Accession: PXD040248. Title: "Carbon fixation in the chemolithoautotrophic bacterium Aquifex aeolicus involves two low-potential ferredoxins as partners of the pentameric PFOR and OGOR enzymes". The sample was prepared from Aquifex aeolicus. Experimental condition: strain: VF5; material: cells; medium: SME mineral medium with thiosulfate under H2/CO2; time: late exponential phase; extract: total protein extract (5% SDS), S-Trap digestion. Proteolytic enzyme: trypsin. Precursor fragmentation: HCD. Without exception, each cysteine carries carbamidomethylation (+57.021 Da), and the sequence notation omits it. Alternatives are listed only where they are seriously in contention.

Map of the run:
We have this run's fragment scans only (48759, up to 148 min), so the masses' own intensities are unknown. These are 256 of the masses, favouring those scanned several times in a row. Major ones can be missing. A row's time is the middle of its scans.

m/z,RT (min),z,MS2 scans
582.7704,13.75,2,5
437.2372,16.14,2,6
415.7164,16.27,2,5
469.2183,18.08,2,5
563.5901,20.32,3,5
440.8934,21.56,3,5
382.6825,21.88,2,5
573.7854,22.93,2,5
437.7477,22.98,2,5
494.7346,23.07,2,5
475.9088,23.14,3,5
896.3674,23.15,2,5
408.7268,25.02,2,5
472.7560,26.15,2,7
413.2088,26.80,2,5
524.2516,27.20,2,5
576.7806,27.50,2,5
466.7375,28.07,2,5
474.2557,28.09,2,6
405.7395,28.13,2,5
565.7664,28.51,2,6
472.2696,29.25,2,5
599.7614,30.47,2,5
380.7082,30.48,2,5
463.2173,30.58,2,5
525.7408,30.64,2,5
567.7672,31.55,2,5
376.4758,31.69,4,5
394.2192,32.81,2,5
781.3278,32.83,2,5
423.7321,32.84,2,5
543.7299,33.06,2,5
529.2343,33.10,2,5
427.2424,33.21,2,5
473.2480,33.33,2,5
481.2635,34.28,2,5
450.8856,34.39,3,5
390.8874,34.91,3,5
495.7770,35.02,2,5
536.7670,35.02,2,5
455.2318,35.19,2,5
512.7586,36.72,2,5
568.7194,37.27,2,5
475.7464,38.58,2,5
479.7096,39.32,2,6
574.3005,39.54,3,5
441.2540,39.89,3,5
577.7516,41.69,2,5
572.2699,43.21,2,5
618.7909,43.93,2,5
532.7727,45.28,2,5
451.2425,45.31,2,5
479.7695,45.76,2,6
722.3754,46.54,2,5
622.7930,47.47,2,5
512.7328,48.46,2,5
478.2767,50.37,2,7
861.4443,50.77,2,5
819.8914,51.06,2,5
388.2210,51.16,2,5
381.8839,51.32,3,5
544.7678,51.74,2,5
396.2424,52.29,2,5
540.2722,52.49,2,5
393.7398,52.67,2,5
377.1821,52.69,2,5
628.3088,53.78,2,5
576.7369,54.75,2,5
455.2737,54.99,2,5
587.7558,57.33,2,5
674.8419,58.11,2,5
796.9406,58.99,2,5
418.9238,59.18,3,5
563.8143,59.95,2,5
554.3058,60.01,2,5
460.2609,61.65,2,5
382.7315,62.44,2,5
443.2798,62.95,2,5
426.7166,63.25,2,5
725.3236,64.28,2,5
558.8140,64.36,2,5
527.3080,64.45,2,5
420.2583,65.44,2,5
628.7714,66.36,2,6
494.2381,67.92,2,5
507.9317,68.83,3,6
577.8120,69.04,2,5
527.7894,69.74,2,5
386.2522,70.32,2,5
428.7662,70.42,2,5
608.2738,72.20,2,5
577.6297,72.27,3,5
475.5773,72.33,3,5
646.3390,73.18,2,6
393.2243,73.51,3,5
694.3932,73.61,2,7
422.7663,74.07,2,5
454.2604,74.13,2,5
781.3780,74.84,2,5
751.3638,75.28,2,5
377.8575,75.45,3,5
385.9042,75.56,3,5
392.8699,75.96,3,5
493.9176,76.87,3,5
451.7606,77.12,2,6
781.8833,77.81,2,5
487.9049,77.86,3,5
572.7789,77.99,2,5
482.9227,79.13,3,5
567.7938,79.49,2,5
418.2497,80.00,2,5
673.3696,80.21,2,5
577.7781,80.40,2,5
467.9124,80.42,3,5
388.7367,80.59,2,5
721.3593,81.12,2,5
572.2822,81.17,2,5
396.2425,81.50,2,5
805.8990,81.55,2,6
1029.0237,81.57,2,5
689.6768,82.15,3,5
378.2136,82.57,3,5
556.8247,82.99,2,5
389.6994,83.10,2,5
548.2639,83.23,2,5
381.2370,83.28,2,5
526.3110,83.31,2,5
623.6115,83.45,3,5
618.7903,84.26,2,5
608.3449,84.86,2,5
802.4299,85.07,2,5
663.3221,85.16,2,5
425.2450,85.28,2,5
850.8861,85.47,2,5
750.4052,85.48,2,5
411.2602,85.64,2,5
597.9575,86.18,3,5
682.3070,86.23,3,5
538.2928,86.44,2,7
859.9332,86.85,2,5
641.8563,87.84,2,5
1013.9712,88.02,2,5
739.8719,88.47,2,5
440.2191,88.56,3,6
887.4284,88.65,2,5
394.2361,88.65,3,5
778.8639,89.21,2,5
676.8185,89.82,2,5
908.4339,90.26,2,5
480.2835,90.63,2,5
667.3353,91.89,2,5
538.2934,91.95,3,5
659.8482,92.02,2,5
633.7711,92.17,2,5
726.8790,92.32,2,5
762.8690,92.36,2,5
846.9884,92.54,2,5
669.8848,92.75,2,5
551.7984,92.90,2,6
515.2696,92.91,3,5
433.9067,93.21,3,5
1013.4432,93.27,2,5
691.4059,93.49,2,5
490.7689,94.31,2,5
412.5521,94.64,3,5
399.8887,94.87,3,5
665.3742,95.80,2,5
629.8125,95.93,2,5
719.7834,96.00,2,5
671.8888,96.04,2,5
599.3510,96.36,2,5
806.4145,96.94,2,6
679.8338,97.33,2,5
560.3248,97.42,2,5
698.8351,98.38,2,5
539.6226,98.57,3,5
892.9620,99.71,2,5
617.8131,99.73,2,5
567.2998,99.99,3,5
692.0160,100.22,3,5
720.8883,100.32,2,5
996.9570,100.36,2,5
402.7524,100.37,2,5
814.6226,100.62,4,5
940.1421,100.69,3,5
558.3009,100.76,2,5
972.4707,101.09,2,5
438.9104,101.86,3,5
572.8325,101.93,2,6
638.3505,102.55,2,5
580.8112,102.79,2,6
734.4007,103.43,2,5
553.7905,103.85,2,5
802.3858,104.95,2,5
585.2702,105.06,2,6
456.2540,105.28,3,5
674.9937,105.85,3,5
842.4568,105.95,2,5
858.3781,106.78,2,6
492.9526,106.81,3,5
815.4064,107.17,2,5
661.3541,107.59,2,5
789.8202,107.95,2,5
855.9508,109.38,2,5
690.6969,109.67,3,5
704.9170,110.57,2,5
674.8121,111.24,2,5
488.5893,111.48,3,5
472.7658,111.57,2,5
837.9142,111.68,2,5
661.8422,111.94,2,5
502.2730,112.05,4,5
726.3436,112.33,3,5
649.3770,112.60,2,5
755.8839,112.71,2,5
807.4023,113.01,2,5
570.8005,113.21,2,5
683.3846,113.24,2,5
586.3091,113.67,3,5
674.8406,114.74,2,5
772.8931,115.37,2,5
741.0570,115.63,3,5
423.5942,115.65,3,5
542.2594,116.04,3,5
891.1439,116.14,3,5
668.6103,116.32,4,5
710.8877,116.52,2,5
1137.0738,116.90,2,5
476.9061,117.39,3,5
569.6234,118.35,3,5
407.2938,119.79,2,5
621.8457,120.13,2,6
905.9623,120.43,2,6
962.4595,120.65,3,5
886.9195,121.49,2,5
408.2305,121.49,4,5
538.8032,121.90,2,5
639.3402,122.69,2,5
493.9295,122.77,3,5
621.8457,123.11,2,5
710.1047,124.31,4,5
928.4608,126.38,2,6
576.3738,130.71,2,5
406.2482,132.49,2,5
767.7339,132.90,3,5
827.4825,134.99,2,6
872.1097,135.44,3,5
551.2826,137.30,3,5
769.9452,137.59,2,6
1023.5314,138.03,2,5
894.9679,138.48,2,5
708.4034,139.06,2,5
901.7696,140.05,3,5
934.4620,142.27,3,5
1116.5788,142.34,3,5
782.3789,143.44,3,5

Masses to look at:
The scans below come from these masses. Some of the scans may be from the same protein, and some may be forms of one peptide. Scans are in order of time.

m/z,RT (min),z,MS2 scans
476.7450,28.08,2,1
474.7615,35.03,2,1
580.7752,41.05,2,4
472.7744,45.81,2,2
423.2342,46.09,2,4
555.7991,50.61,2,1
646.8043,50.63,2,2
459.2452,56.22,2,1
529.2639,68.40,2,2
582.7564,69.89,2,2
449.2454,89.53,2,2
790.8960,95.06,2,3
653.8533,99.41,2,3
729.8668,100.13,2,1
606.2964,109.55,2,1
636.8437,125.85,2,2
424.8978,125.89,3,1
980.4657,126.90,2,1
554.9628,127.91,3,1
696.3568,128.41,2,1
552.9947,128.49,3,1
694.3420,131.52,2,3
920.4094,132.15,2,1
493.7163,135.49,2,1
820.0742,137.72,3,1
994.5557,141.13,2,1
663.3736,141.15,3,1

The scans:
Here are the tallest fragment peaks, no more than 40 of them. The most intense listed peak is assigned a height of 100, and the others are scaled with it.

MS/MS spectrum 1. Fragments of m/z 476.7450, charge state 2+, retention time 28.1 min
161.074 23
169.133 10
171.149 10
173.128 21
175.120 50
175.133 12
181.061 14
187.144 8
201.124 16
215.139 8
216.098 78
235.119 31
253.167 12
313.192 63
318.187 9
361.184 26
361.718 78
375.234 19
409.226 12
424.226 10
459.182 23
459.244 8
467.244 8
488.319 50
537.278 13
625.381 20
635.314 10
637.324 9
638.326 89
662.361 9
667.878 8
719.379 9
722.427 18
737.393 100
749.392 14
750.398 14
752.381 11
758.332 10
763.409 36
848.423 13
Identified fragments: {"175.120": "y(1)", "216.098": "b(2)", "424.226": "y(7)-18^2", "537.278": "y(4)", "638.326": "y(5)", "719.379": "y(6)-18", "737.393": "y(6)", "848.423": "y(7)-17"}
First choice: SQVTQSFR
Est. probability: 95%
Runners-up: none in contention
From: Pilin (ppdD1, O67423)

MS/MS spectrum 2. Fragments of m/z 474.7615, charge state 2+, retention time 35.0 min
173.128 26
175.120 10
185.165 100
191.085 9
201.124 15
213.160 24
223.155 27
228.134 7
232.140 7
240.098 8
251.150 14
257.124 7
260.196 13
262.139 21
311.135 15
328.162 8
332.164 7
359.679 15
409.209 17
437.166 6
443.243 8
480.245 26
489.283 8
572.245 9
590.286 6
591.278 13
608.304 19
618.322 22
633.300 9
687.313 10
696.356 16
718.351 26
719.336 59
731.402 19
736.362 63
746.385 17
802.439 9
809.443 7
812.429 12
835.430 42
Identified fragments: {"185.165": "a(2)", "213.160": "b(2)", "228.134": "internal-VQ", "257.124": "internal-QQ", "262.139": "y(2)", "328.162": "internal-QQA", "359.679": "y(6)-18^2", "409.209": "y(3)", "480.245": "y(4)", "591.278": "y(5)-17", "608.304": "y(5)", "718.351": "y(6)-18", "719.336": "y(6)-17", "736.362": "y(6)", "835.430": "y(7)"}
First choice: IVQQAFDK
Est. probability: 99%
Runners-up: none in contention
From: Reverse gyrase 1 (rgy1, O67037)

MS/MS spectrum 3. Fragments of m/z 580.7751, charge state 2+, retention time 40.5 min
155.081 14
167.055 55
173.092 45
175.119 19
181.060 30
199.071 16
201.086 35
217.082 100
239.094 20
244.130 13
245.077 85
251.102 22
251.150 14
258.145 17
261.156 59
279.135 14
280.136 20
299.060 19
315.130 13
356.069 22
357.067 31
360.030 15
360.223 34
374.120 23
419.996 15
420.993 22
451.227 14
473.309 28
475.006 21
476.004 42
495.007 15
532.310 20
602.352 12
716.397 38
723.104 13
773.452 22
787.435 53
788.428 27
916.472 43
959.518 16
Identified fragments: {"173.092": "internal-EA-28", "201.086": "internal-EA", "217.082": "a(2)", "244.130": "y(2)-17", "245.077": "b(2)", "261.156": "y(2)", "315.130": "internal-EAN", "360.223": "y(3)", "374.120": "b(3)", "473.309": "y(4)", "602.352": "y(5)", "716.397": "y(6)", "787.435": "y(7)", "916.472": "y(8)"}
First choice: DEEANELVNK
Est. probability: 99%
Runners-up: none in contention
From: Phenylalanine--tRNA ligase beta subunit (pheT, O67620)

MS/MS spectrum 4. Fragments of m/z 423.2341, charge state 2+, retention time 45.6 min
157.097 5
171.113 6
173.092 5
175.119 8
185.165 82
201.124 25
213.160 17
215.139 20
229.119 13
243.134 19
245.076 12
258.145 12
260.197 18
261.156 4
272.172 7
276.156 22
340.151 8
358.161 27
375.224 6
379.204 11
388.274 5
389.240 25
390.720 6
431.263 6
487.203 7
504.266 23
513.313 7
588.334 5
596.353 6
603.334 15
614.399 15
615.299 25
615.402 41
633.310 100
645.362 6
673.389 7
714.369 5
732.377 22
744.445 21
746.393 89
Identified fragments: {"185.165": "a(2)", "201.124": "internal-DL-28", "213.160": "b(2)", "215.139": "internal-LE-28", "229.119": "internal-DL", "243.134": "internal-LE", "245.076": "internal-ED", "258.145": "y(2)-18", "276.156": "y(2)", "340.151": "internal-LED-18", "358.161": "internal-LED", "389.240": "y(3)", "487.203": "internal-EDLE", "504.266": "y(4)", "615.299": "y(5)-18", "633.310": "y(5)", "746.393": "y(6)"}
First choice: VLEDLEK
Est. probability: 90%
Runners-up: none in contention
From: DUF505 domain-containing protein (aq_752, O66955)

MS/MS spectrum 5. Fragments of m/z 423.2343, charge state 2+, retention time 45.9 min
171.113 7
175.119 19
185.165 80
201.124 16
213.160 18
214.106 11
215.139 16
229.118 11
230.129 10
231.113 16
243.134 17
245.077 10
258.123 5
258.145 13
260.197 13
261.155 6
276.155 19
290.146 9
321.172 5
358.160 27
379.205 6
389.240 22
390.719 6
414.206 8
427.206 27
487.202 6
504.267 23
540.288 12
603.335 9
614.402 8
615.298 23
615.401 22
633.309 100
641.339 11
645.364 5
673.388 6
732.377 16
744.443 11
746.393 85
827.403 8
Same precursor as scan 4 and at about the same time. Recurring here: scan 4's b(2), y(2), y(3), y(4), y(5) and y(6).
Identified fragments: {"185.165": "a(2)", "201.124": "internal-DL-28", "213.160": "b(2)", "215.139": "internal-LE-28", "229.118": "internal-DL", "243.134": "internal-LE", "245.077": "internal-ED", "258.145": "y(2)-18", "276.155": "y(2)", "358.160": "internal-LED", "389.240": "y(3)", "487.202": "internal-EDLE", "504.267": "y(4)", "615.298": "y(5)-18", "633.309": "y(5)", "746.393": "y(6)"}
First choice: VLEDLEK
Est. probability: 90%
Runners-up: none in contention
From: DUF505 domain-containing protein (aq_752, O66955)

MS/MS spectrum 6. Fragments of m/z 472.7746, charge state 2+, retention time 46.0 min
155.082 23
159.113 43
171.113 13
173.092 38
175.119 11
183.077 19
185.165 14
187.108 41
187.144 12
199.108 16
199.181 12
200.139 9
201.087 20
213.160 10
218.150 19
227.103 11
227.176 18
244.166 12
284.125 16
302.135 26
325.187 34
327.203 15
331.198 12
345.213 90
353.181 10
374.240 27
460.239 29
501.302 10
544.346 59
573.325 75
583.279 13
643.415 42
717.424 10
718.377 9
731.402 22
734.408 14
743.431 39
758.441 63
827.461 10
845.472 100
Identified fragments: {"159.113": "a(2)", "171.113": "internal-GI", "187.108": "b(2)", "200.139": "y(2)-18", "218.150": "y(2)", "244.166": "y(5)^2", "284.125": "b(3)-18", "302.135": "b(3)", "327.203": "internal-VGIG", "374.240": "y(4)", "544.346": "y(6)", "643.415": "y(7)", "758.441": "y(8)", "827.461": "y(9)-18", "845.472": "y(9)"}
First choice: VSDVGIGVAK
Est. probability: 99%
Runners-up: none in contention
From: Reverse gyrase 1 (rgy1, O67037)

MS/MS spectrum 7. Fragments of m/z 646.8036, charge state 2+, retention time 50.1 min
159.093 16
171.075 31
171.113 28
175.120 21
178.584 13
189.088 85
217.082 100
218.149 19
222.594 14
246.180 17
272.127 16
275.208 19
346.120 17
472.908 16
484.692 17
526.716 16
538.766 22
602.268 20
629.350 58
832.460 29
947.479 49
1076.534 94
Identified fragments: {"159.093": "immonium W", "189.088": "a(2)", "217.082": "b(2)", "275.208": "y(2)", "346.120": "b(3)", "538.766": "y(8)^2", "629.350": "y(5)-17", "832.460": "y(6)", "947.479": "y(7)", "1076.534": "y(8)"}
First choice: SEEDWEEIKK
Est. probability: 90%
Runners-up: none in contention
From: Reverse gyrase 1 (rgy1, O67037)

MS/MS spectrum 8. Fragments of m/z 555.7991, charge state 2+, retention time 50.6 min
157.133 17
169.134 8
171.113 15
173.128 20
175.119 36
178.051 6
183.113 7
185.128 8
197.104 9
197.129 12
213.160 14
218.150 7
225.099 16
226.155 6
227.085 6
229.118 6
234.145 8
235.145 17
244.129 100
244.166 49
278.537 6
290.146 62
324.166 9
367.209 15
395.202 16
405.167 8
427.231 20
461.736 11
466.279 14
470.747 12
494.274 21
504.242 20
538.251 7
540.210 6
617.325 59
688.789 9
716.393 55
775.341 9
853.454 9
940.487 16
Identified fragments: {"171.113": "b(2)", "175.119": "y(1)", "197.104": "internal-SH-28", "213.160": "internal-VL", "225.099": "internal-SH", "290.146": "y(2)", "324.166": "internal-SHV", "367.209": "a(4)", "395.202": "b(4)", "427.231": "y(7)^2", "466.279": "a(5)", "470.747": "y(8)^2", "494.274": "b(5)", "504.242": "y(4)", "617.325": "y(5)", "716.393": "y(6)", "853.454": "y(7)", "940.487": "y(8)"}
First choice: GLSHVLVDDR
Est. probability: 99%
Runners-up: none in contention
From: Reverse gyrase 1 (rgy1, O67037)

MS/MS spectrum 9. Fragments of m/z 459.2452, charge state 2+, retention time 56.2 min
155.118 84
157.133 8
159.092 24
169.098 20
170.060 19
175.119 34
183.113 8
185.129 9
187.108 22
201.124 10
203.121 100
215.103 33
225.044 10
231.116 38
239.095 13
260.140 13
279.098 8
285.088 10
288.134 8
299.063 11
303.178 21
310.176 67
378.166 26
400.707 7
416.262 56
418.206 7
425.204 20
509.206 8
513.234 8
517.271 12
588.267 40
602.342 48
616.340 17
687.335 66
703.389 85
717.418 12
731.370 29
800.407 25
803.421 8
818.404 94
Identified fragments: {"159.092": "immonium W", "175.119": "y(1)", "187.108": "a(2)", "215.103": "b(2)", "303.178": "y(2)", "400.707": "y(6)-18^2", "416.262": "y(3)", "602.342": "y(4)", "703.389": "y(5)", "800.407": "y(6)-18"}
First choice: VDTWIQR
Est. probability: 99%
Runners-up: none in contention
From: Reverse gyrase 1 (rgy1, O67037)

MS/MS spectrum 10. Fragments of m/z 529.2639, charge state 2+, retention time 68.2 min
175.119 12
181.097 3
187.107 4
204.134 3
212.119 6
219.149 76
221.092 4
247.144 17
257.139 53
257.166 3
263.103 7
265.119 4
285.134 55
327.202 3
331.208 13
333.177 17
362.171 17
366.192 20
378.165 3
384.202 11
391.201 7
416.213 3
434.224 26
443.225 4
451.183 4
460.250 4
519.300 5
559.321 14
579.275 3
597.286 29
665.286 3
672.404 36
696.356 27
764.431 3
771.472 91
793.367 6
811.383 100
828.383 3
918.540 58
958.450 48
Identified fragments: {"219.149": "a(2)", "247.144": "b(2)", "263.103": "internal-FD", "265.119": "internal-YT", "333.177": "y(3)", "362.171": "b(3)", "378.165": "internal-DVY", "416.213": "y(4)-18", "434.224": "y(4)", "443.225": "b(4)-18", "451.183": "internal-YTGE", "579.275": "y(5)-18", "597.286": "y(5)", "696.356": "y(6)", "793.367": "y(7)-18", "811.383": "y(7)", "958.450": "y(8)"}
First choice: VFDVYTGEK
Est. probability: 99%
Runners-up: none in contention
From: Phenylalanine--tRNA ligase beta subunit (pheT, O67620)
Probable second peptide in the scan: HFVIVEGVR, charge 2, m/z 528.30; its peaks: y(1) 175.119, b(2) 285.134, y(3) 331.208, b(3) 384.202, y(4) 460.250, y(5) 559.321, y(6) 672.404, y(7) 771.472, y(8) 918.540

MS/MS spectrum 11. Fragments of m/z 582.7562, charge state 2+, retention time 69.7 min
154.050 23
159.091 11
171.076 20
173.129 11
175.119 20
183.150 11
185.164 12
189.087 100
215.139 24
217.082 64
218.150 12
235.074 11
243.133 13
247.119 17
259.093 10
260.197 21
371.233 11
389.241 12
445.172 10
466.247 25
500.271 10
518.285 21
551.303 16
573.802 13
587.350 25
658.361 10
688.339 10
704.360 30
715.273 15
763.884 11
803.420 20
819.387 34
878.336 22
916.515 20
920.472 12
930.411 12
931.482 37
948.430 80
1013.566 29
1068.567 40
Against scan 7, this peptide measures about 128.09 Da lighter. The peaks in common include scan 7's b(2). Moved by the same mass: that scan's y(6) to 704.360 (y(5) here), y(7) to 819.387 (y(6) here), y(8) to 948.430 (y(7) here).
Identified fragments: {"159.091": "immonium W", "189.087": "a(2)", "215.139": "internal-EI-28", "217.082": "b(2)", "243.133": "internal-EI", "259.093": "internal-EE", "260.197": "y(2)", "389.241": "y(3)", "445.172": "internal-WEE", "500.271": "y(4)-18", "518.285": "y(4)", "704.360": "y(5)", "819.387": "y(6)", "930.411": "y(7)-18", "948.430": "y(7)"}
First choice: SEEDWEEIK
Est. probability: 99%
Runners-up: none in contention
From: Reverse gyrase 1 (rgy1, O67037)

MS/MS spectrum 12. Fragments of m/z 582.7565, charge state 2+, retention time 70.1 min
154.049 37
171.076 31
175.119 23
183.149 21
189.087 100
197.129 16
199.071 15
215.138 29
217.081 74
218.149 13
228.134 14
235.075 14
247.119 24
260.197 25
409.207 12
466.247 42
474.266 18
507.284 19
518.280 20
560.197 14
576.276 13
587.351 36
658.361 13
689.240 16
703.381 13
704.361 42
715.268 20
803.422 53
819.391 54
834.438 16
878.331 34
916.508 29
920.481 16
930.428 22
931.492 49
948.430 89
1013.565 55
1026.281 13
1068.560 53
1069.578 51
Same precursor as scan 11 and at about the same time. The peaks in common include scan 11's b(2), y(2), y(4), y(5), y(6) and y(7).
Identified fragments: {"189.087": "a(2)", "199.071": "b(2)-18", "217.081": "b(2)", "260.197": "y(2)", "518.280": "y(4)", "560.197": "internal-EEDW", "704.361": "y(5)", "819.391": "y(6)", "930.428": "y(7)-18", "948.430": "y(7)"}
First choice: SEEDWEEIK
Est. probability: 99%
Runners-up: none in contention
From: Reverse gyrase 1 (rgy1, O67037)

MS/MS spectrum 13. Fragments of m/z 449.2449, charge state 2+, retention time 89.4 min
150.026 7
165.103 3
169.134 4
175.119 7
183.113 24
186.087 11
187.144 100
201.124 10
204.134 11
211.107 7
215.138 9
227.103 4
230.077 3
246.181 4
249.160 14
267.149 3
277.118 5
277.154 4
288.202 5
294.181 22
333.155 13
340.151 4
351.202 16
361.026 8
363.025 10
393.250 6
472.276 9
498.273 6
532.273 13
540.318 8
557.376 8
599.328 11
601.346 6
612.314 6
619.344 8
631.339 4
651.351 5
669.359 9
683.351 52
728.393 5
Identified fragments: {"186.087": "internal-AN", "187.144": "a(2)", "204.134": "y(2)", "215.138": "b(2)", "333.155": "internal-ANF", "351.202": "y(3)", "498.273": "y(4)", "612.314": "y(5)", "683.351": "y(6)"}
First choice: TIANFFGK
Est. probability: 99%
Runners-up: none in contention
From: Reverse gyrase 1 (rgy1, O67037)

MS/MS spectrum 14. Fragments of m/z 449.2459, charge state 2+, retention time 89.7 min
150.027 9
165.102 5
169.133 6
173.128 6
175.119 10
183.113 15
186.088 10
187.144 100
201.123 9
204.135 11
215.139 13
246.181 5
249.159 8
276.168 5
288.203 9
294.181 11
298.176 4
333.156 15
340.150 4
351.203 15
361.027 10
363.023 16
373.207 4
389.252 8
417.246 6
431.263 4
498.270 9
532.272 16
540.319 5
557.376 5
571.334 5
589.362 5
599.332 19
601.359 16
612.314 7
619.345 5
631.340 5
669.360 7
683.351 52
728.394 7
Same precursor as scan 13 and at about the same time. The peaks in common include that scan's b(2), y(2), y(3), y(4), y(5) and y(6).
Identified fragments: {"186.088": "internal-AN", "187.144": "a(2)", "204.135": "y(2)", "215.139": "b(2)", "333.156": "internal-ANF", "351.203": "y(3)", "498.270": "y(4)", "612.314": "y(5)", "683.351": "y(6)"}
First choice: TIANFFGK
Est. probability: 99%
Runners-up: none in contention
From: Reverse gyrase 1 (rgy1, O67037)

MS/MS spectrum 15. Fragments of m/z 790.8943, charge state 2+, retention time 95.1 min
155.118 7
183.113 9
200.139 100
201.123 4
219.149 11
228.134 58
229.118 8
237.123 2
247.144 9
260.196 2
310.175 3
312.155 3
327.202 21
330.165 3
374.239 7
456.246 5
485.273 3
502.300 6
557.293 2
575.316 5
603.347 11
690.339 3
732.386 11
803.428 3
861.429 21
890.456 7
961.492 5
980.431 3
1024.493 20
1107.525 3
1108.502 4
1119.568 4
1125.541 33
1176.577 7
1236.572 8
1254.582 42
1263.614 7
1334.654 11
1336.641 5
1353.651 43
Identified fragments: {"200.139": "a(2)", "201.123": "internal-VE-28", "228.134": "b(2)", "229.118": "internal-VE", "260.196": "y(2)", "310.175": "b(3)-17", "312.155": "internal-VET-18", "327.202": "b(3)", "330.165": "internal-VET", "374.239": "y(3)", "456.246": "b(4)", "485.273": "y(4)-17", "502.300": "y(4)", "557.293": "b(5)", "603.347": "y(5)", "732.386": "y(6)", "861.429": "y(7)", "1024.493": "y(8)", "1107.525": "y(9)-18", "1125.541": "y(9)", "1236.572": "y(10)-18", "1254.582": "y(10)", "1353.651": "y(11)"}
First choice: NIVETYEETQNLK
Est. probability: 99%
Runners-up: none in contention
From: Reverse gyrase 1 (rgy1, O67037)
Probable second peptide in the scan: FVASGGTASLDSAIER, charge 2, m/z 790.90; its peaks: b(2) 247.144, y(5) 575.316, y(6) 690.339, y(7) 803.428, y(8) 890.456, y(9) 961.492, y(11) 1119.568, y(12) 1176.577, y(13) 1263.614, y(14) 1334.654

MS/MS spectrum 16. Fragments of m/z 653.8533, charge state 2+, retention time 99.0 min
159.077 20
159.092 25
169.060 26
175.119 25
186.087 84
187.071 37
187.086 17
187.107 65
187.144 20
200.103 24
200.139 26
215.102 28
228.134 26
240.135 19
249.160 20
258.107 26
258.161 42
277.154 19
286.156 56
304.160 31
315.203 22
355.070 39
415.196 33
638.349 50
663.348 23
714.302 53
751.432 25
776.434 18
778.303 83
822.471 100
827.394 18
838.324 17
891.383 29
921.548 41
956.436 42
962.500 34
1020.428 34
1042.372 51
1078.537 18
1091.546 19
Identified fragments: {"159.077": "a(2)", "169.060": "b(2)-18", "187.071": "b(2)", "258.107": "b(3)", "277.154": "y(2)-17", "638.349": "y(6)", "751.432": "y(7)", "822.471": "y(8)", "921.548": "y(9)"}
First choice: GEAQVAIGISSFK
Est. probability: 99%
Runners-up: none in contention
From: Reverse gyrase 1 (rgy1, O67037)

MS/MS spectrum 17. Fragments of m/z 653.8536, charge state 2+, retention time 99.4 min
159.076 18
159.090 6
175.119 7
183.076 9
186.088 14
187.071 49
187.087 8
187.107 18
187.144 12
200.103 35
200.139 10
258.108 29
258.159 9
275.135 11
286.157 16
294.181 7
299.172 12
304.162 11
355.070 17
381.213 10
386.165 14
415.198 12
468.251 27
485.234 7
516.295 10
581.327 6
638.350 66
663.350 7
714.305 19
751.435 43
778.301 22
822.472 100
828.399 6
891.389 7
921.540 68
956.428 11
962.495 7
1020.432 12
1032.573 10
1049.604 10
Same precursor as scan 16 and at about the same time. Recurring here: scan 16's b(2), b(3), y(6), y(7), y(8) and y(9).
Identified fragments: {"159.076": "a(2)", "187.071": "b(2)", "200.103": "internal-AQ", "258.108": "b(3)", "294.181": "y(2)", "299.172": "internal-AQV", "381.213": "y(3)", "386.165": "b(4)", "485.234": "b(5)", "516.295": "y(10)-18^2", "581.327": "y(5)", "638.350": "y(6)", "751.435": "y(7)", "822.472": "y(8)", "921.540": "y(9)", "1032.573": "y(10)-17", "1049.604": "y(10)"}
First choice: GEAQVAIGISSFK
Est. probability: 99%
Runners-up: none in contention
From: Reverse gyrase 1 (rgy1, O67037)
Probable second peptide in the scan: VWELPM[+15.9949]DDER, charge 2, m/z 653.29; its peaks: y(1) 175.119, b(2) 286.157, y(2) 304.162, b(3) 415.198, y(6) 778.301, y(7) 891.389, y(8) 1020.432

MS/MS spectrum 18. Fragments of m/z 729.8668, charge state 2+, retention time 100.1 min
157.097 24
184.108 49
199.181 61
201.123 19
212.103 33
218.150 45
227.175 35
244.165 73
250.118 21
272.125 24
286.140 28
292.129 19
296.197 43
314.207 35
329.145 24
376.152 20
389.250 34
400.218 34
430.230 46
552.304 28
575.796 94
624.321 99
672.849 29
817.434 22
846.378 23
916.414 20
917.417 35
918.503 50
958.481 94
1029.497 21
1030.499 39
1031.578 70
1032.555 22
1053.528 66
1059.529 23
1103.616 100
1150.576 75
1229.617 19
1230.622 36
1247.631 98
Identified fragments: {"184.108": "a(2)", "212.103": "b(2)", "292.129": "b(3)-17", "575.796": "y(10)^2", "624.321": "y(11)^2", "672.849": "y(12)^2", "1053.528": "y(9)", "1150.576": "y(10)", "1229.617": "y(11)-18", "1247.631": "y(11)"}
First choice: NPPPPFTTDTMLK
Est. probability: 90%
Runners-up: none in contention
From: Reverse gyrase 1 (rgy1, O67037)
Probable second peptide in the scan: LLSILAYHDPDAK, charge 2, m/z 728.39; its peaks: y(2) 218.150, b(2) 227.175, b(3) 314.207, y(4) 430.230, y(8) 916.414, y(9) 1029.497

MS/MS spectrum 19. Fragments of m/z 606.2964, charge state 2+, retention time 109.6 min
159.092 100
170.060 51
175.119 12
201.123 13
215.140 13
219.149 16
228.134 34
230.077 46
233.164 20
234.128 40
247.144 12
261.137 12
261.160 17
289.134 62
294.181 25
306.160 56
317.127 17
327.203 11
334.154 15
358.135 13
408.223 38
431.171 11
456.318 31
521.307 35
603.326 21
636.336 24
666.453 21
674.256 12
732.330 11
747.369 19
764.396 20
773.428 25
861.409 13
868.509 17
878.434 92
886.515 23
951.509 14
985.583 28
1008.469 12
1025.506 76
Identified fragments: {"159.092": "immonium W", "228.134": "internal-IN", "261.160": "y(4)^2", "294.181": "y(2)", "306.160": "a(2)", "334.154": "b(2)", "358.135": "internal-NQD", "408.223": "y(3)", "431.171": "b(3)-17", "521.307": "y(4)", "636.336": "y(5)", "674.256": "b(5)-17", "747.369": "y(6)-17", "764.396": "y(6)", "861.409": "y(7)-17", "878.434": "y(7)", "1008.469": "y(8)-17", "1025.506": "y(8)"}
First choice: WFNQDINFK
Est. probability: 99%
Runners-up: none in contention
From: Reverse gyrase 1 (rgy1, O67037)

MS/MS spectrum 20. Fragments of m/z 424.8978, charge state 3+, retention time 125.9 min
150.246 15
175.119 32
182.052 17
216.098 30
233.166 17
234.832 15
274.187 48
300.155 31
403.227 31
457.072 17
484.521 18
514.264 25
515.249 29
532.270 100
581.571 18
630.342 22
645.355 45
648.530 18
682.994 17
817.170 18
Identified fragments: {"175.119": "y(1)", "216.098": "b(2)", "274.187": "y(2)", "300.155": "internal-IGE", "403.227": "y(3)", "514.264": "y(4)-18", "515.249": "b(5)", "532.270": "y(4)", "645.355": "y(5)"}
First choice: SQIGELLEEVR
Est. probability: 99%
Runners-up: none in contention
From: Phenylalanine--tRNA ligase beta subunit (pheT, O67620)

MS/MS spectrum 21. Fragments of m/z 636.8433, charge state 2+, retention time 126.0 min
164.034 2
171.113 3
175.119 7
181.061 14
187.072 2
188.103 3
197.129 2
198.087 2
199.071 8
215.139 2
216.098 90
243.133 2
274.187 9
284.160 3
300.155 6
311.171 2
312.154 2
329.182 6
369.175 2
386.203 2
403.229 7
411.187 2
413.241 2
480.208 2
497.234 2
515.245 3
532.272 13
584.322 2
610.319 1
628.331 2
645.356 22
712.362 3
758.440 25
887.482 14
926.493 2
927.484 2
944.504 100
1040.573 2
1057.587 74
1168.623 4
The same neutral mass as scan 20, at another charge and at about the same time. Recurring here: that scan's b(2), b(5), y(1), y(2), y(3), y(4) and y(5).
Identified fragments: {"171.113": "internal-IG", "175.119": "y(1)", "187.072": "internal-GE", "188.103": "a(2)", "198.087": "b(2)-18", "199.071": "b(2)-17", "215.139": "internal-EL-28", "216.098": "b(2)", "243.133": "internal-EL", "274.187": "y(2)", "300.155": "internal-IGE", "311.171": "b(3)-18", "312.154": "b(3)-17", "329.182": "b(3)", "369.175": "b(4)-17", "386.203": "b(4)", "403.229": "y(3)", "413.241": "internal-IGEL", "497.234": "b(5)-18", "515.245": "b(5)", "532.272": "y(4)", "584.322": "y(10)-18^2", "610.319": "b(6)-18", "628.331": "b(6)", "645.356": "y(5)", "758.440": "y(6)", "887.482": "y(7)", "926.493": "y(8)-18", "927.484": "y(8)-17", "944.504": "y(8)", "1057.587": "y(9)", "1168.623": "y(10)-17"}
First choice: SQIGELLEEVR
Est. probability: 99%
Runners-up: none in contention
From: Phenylalanine--tRNA ligase beta subunit (pheT, O67620)

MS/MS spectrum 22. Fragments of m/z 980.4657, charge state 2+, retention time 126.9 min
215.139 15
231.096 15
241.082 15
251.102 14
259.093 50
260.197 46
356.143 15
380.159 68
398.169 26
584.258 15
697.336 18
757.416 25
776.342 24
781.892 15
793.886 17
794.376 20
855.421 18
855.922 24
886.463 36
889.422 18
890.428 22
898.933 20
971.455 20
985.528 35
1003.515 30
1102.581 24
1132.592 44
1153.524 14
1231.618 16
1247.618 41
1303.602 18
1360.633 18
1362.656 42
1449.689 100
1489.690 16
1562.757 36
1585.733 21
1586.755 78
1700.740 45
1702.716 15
Identified fragments: {"231.096": "internal-EE-28", "241.082": "internal-EE-18", "251.102": "b(2)", "259.093": "internal-EE", "260.197": "y(2)", "380.159": "b(3)-18", "398.169": "b(3)", "757.416": "y(6)", "781.892": "y(13)^2", "855.421": "y(14)^2", "855.922": "y(14)^2 13C", "886.463": "y(7)", "890.428": "y(15)-17^2", "898.933": "y(15)^2", "971.455": "p-18^2", "985.528": "y(8)", "1132.592": "y(9)", "1247.618": "y(10)", "1362.656": "y(11)", "1449.689": "y(12)", "1562.757": "y(13)", "1585.733": "b(13)", "1700.740": "b(14)"}
First choice: YSFLSDDFVEERPDLK
Est. probability: 99%
Runners-up: none in contention
From: Reverse gyrase 1 (rgy1, O67037)

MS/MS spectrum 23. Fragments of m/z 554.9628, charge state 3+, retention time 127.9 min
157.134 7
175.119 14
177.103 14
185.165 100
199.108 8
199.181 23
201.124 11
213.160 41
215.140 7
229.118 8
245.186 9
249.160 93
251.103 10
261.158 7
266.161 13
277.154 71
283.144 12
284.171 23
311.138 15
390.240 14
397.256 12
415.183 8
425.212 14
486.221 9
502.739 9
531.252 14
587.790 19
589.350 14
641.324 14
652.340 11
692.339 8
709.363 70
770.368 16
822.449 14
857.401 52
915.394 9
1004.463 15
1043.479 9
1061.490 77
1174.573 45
Identified fragments: {"185.165": "a(2)", "201.124": "internal-DI-28", "213.160": "b(2)", "229.118": "internal-DI", "249.160": "internal-LY-28", "266.161": "y(2)-18", "277.154": "internal-LY", "284.171": "y(2)", "390.240": "internal-LYL", "397.256": "y(3)", "502.739": "y(8)^2", "531.252": "y(9)^2", "587.790": "y(10)^2", "641.324": "y(5)", "770.368": "y(6)", "857.401": "y(7)", "1004.463": "y(8)", "1043.479": "y(9)-18", "1061.490": "y(9)", "1174.573": "y(10)"}
First choice: VLYLLGFSEEDIHK
Est. probability: 99%
Runners-up: none in contention
From: Reverse gyrase 1 (rgy1, O67037)

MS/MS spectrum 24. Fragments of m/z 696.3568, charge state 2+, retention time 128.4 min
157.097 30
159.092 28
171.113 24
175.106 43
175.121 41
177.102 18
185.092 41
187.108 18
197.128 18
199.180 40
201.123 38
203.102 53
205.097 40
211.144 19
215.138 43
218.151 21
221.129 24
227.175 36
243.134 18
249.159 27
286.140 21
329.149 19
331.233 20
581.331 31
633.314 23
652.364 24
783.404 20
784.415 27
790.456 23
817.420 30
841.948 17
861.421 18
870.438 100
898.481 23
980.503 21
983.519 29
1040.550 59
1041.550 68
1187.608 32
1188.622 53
Identified fragments: {"175.106": "a(2)", "185.092": "b(2)-18", "201.123": "y(2)-17", "203.102": "b(2)", "218.151": "y(2)", "331.233": "y(3)", "581.331": "y(5)", "652.364": "y(6)", "783.404": "y(7)", "870.438": "y(8)", "983.519": "y(9)", "1040.550": "y(10)", "1041.550": "y(10) 13C", "1187.608": "y(11)"}
First choice: TTFGLSMASYLAK picked at isotope +2
Est. probability: 90%
Runners-up: none in contention
From: Reverse gyrase 1 (rgy1, O67037)

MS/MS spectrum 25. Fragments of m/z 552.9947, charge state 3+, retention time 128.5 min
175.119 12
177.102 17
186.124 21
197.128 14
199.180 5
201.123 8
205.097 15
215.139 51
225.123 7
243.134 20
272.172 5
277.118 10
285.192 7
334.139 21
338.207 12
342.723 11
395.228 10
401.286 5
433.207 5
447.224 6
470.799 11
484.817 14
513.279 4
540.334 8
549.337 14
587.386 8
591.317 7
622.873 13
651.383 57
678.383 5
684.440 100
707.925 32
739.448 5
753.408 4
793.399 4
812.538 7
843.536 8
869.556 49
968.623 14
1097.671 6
Identified fragments: {"175.119": "y(1)", "177.102": "internal-GF-28", "186.124": "internal-GK", "205.097": "internal-GF", "215.139": "a(2)", "225.123": "b(2)-18", "243.134": "b(2)", "277.118": "internal-FE", "285.192": "y(5)-18^2", "334.139": "internal-GFE", "338.207": "b(3)-18", "342.723": "y(6)^2", "395.228": "b(4)-18", "401.286": "y(3)", "433.207": "internal-GFEV", "447.224": "internal-LGFE", "484.817": "y(9)^2", "540.334": "y(10)-18^2", "549.337": "y(10)^2", "587.386": "y(5)", "622.873": "y(11)^2", "651.383": "y(12)^2", "684.440": "y(6)", "707.925": "y(13)^2", "812.538": "y(7)", "869.556": "y(8)", "968.623": "y(9)", "1097.671": "y(10)"}
First choice: ELLGFEVGKPSVLLR
Est. probability: 99%
Runners-up: none in contention
From: Reverse gyrase 1 (rgy1, O67037)

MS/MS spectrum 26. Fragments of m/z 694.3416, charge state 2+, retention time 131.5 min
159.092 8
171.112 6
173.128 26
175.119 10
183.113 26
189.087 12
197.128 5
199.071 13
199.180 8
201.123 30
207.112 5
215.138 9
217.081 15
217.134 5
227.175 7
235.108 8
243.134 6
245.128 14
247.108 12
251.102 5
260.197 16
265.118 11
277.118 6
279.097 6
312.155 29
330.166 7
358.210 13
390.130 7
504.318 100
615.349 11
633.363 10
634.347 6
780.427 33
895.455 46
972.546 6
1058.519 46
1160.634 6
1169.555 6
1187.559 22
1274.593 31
Identified fragments: {"173.128": "a(2)", "183.113": "b(2)-18", "189.087": "internal-SE-28", "199.071": "internal-SE-18", "201.123": "b(2)", "217.081": "internal-SE", "217.134": "internal-PF-28", "245.128": "internal-PF", "251.102": "internal-YD-28", "260.197": "y(2)", "277.118": "internal-FE", "279.097": "internal-YD", "312.155": "b(3)-18", "330.166": "b(3)", "358.210": "internal-PFL", "504.318": "y(4)", "615.349": "y(5)-18", "633.363": "y(5)", "780.427": "y(6)", "895.455": "y(7)", "1058.519": "y(8)", "1169.555": "y(9)-18", "1187.559": "y(9)", "1274.593": "y(10)"}
First choice: LSEYDFEPFLK
Est. probability: 99%
Runners-up: none in contention
From: Protein FdhE homolog (fdhE, O67150)

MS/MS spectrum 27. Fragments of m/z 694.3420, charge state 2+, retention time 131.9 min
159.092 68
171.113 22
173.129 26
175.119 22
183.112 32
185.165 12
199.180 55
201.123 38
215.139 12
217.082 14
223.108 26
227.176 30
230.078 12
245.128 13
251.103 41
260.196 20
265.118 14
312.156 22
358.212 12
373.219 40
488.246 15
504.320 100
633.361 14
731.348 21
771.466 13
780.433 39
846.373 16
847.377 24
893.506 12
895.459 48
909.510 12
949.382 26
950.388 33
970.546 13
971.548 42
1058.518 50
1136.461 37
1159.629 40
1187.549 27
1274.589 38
Same precursor as scan 26 and at about the same time. Recurring here: that scan's y(2), y(4), y(5), y(6), y(7), y(8), y(9) and y(10).
Identified fragments: {"173.129": "a(2)", "183.112": "b(2)-18", "201.123": "b(2)", "260.196": "y(2)", "312.156": "b(3)-18", "358.212": "internal-PFL", "504.320": "y(4)", "633.361": "y(5)", "780.433": "y(6)", "895.459": "y(7)", "1058.518": "y(8)", "1187.549": "y(9)", "1274.589": "y(10)"}
First choice: LSEYDFEPFLK
Est. probability: 99%
Runners-up: none in contention
From: Protein FdhE homolog (fdhE, O67150)

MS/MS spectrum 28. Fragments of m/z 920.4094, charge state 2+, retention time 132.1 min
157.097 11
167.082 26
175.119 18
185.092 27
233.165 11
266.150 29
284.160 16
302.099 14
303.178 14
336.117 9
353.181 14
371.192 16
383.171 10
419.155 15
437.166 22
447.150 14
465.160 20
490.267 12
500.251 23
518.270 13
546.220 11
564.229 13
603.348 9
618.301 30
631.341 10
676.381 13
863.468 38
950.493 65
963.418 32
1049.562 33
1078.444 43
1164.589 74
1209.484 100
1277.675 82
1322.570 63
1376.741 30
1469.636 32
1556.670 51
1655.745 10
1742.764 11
Identified fragments: {"157.097": "a(2)", "167.082": "b(2)-18", "175.119": "y(1)", "185.092": "b(2)", "266.150": "b(3)-18", "284.160": "b(3)", "303.178": "y(3)", "353.181": "b(4)-18", "371.192": "b(4)", "500.251": "b(5)-18", "603.348": "a(6)", "618.301": "y(5)", "631.341": "b(6)", "963.418": "y(8)", "1078.444": "y(9)", "1209.484": "y(10)", "1322.570": "y(11)", "1469.636": "y(12)", "1556.670": "y(13)", "1655.745": "y(14)", "1742.764": "y(15)"}
First choice: PSVSFIMDTEDWEGAR
Est. probability: 90%
Runners-up: none in contention
From: Protein FdhE homolog (fdhE, O67150)

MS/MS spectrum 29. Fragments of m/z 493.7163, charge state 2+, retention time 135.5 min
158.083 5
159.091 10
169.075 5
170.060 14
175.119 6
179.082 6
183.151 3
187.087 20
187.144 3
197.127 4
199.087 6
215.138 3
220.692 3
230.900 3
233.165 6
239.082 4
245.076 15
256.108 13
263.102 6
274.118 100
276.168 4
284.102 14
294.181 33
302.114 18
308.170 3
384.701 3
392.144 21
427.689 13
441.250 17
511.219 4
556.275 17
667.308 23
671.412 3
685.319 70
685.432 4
Identified fragments: {"159.091": "immonium W", "245.076": "internal-ED", "263.102": "internal-DF", "274.118": "a(2)", "284.102": "b(2)-18", "294.181": "y(2)", "302.114": "b(2)", "392.144": "internal-EDF", "427.689": "y(6)-17^2", "441.250": "y(3)", "556.275": "y(4)", "667.308": "y(5)-18", "685.319": "y(5)"}
First choice: DWEDFFK
Est. probability: 99%
Runners-up: none in contention
From: Reverse gyrase 1 (rgy1, O67037)

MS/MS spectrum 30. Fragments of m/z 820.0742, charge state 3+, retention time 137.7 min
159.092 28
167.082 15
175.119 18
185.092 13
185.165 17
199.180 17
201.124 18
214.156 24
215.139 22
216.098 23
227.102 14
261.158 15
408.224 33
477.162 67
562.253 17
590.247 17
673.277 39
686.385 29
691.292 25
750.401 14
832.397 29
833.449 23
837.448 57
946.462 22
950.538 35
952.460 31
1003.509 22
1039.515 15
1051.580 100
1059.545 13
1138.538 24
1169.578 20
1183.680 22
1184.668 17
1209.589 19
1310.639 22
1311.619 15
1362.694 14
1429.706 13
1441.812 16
Identified fragments: nothing assigned
First choice: unidentified

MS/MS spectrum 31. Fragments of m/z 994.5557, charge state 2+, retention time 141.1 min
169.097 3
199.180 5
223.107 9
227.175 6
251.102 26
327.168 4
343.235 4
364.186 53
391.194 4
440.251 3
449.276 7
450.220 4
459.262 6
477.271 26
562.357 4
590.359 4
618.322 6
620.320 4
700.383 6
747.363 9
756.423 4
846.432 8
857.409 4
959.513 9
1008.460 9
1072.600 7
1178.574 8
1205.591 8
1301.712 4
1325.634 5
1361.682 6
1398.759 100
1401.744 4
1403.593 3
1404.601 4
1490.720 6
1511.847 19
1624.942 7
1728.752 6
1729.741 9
Identified fragments: {"199.180": "internal-II-28", "223.107": "a(2)", "227.175": "internal-II", "251.102": "b(2)", "327.168": "internal-PTQ", "364.186": "b(3)", "391.194": "y(3)", "440.251": "internal-LPTQ", "449.276": "a(4)", "459.262": "b(4)-18", "477.271": "b(4)", "562.357": "a(5)", "590.359": "b(5)", "618.322": "y(5)", "747.363": "y(6)", "756.423": "y(13)^2", "846.432": "y(7)", "959.513": "y(8)", "1072.600": "y(9)", "1301.712": "y(11)", "1398.759": "y(12)", "1511.847": "y(13)", "1624.942": "y(14)"}
First choice: SYIILPTQLLVEQVSER
Est. probability: 99%
Runners-up: none in contention
From: Reverse gyrase 1 (rgy1, O67037)

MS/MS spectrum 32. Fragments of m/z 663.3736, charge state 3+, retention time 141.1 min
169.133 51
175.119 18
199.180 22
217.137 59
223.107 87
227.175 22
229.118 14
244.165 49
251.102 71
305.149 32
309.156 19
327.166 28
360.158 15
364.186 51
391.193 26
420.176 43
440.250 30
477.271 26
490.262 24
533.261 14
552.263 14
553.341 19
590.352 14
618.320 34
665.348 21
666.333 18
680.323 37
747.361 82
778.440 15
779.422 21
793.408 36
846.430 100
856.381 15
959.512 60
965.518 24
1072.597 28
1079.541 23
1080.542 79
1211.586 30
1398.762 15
The same neutral mass as scan 31, at another charge and at about the same time. Shared peaks include that scan's b(5), y(3), y(5), y(6), y(7), y(8), y(9) and y(12).
Identified fragments: {"175.119": "y(1)", "199.180": "internal-II-28", "223.107": "a(2)", "227.175": "internal-II", "229.118": "internal-VE", "251.102": "b(2)", "309.156": "internal-PTQ-18", "327.166": "internal-PTQ", "364.186": "b(3)", "391.193": "y(3)", "440.250": "internal-LPTQ", "477.271": "b(4)", "490.262": "y(4)", "590.352": "b(5)", "618.320": "y(5)", "747.361": "y(6)", "846.430": "y(7)", "959.512": "y(8)", "1072.597": "y(9)", "1398.762": "y(12)"}
First choice: SYIILPTQLLVEQVSER
Est. probability: 99%
Runners-up: none in contention
From: Reverse gyrase 1 (rgy1, O67037)
Probable second peptide in the scan: IMDWLIEEFK, charge 2, m/z 662.34; its peaks: b(3) 360.158, y(4) 552.263, y(5) 665.348, y(8) 1079.541

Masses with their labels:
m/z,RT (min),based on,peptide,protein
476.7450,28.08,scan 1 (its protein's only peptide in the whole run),SQVTQSFR,ppdD1 (rests on one peptide)
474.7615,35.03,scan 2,IVQQAFDK,rgy1
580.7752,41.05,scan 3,DEEANELVNK,pheT
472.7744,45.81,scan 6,VSDVGIGVAK,rgy1
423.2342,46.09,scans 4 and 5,VLEDLEK,DUF505 domain-containing protein (O66955)
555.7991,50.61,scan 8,GLSHVLVDDR,rgy1
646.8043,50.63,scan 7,SEEDWEEIKK,rgy1
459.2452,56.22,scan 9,VDTWIQR,rgy1
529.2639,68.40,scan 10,VFDVYTGEK,pheT
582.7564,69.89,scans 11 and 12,SEEDWEEIK,rgy1
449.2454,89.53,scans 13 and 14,TIANFFGK,rgy1
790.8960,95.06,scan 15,NIVETYEETQNLK,rgy1
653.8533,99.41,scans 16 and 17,GEAQVAIGISSFK,rgy1
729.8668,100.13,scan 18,NPPPPFTTDTMLK,rgy1
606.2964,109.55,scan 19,WFNQDINFK,rgy1
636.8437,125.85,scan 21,SQIGELLEEVR,pheT
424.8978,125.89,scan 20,SQIGELLEEVR,pheT
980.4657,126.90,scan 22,YSFLSDDFVEERPDLK,rgy1
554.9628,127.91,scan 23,VLYLLGFSEEDIHK,rgy1
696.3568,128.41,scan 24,TTFGLSMASYLAK picked at isotope +2,rgy1
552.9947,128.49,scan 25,ELLGFEVGKPSVLLR,rgy1
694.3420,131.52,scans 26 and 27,LSEYDFEPFLK,fdhE
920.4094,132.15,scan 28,PSVSFIMDTEDWEGAR,fdhE
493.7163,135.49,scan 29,DWEDFFK,rgy1
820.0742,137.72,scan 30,unknown,-
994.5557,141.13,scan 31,SYIILPTQLLVEQVSER,rgy1
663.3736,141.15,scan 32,SYIILPTQLLVEQVSER,rgy1

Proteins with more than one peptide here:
- Scans 2, 6, 7, 8, 9, 11, 12, 13, 14, 15, 16, 17, 18, 19, 22, 23, 24, 25, 29, 31 and 32: 17 peptides of Reverse gyrase 1 (rgy1, O67037). These scans cover residues 62-68, 103-115, 120-136, 212-225, 239-248, 283-310, 364-376, 437-443, 447-462, 528-537, 549-557, 609-616, 768-775, 851-863 and 899-908 of its 1146 residues.
- Scans 3, 10, 20 and 21: 3 peptides of Phenylalanine--tRNA ligase beta subunit (pheT, O67620). These scans cover residues 709-728 and 751-760 of its 775 residues.
- Scans 26, 27 and 28: 2 peptides of Protein FdhE homolog (fdhE, O67150). These scans cover residues 77-87 and 174-189 of its 283 residues.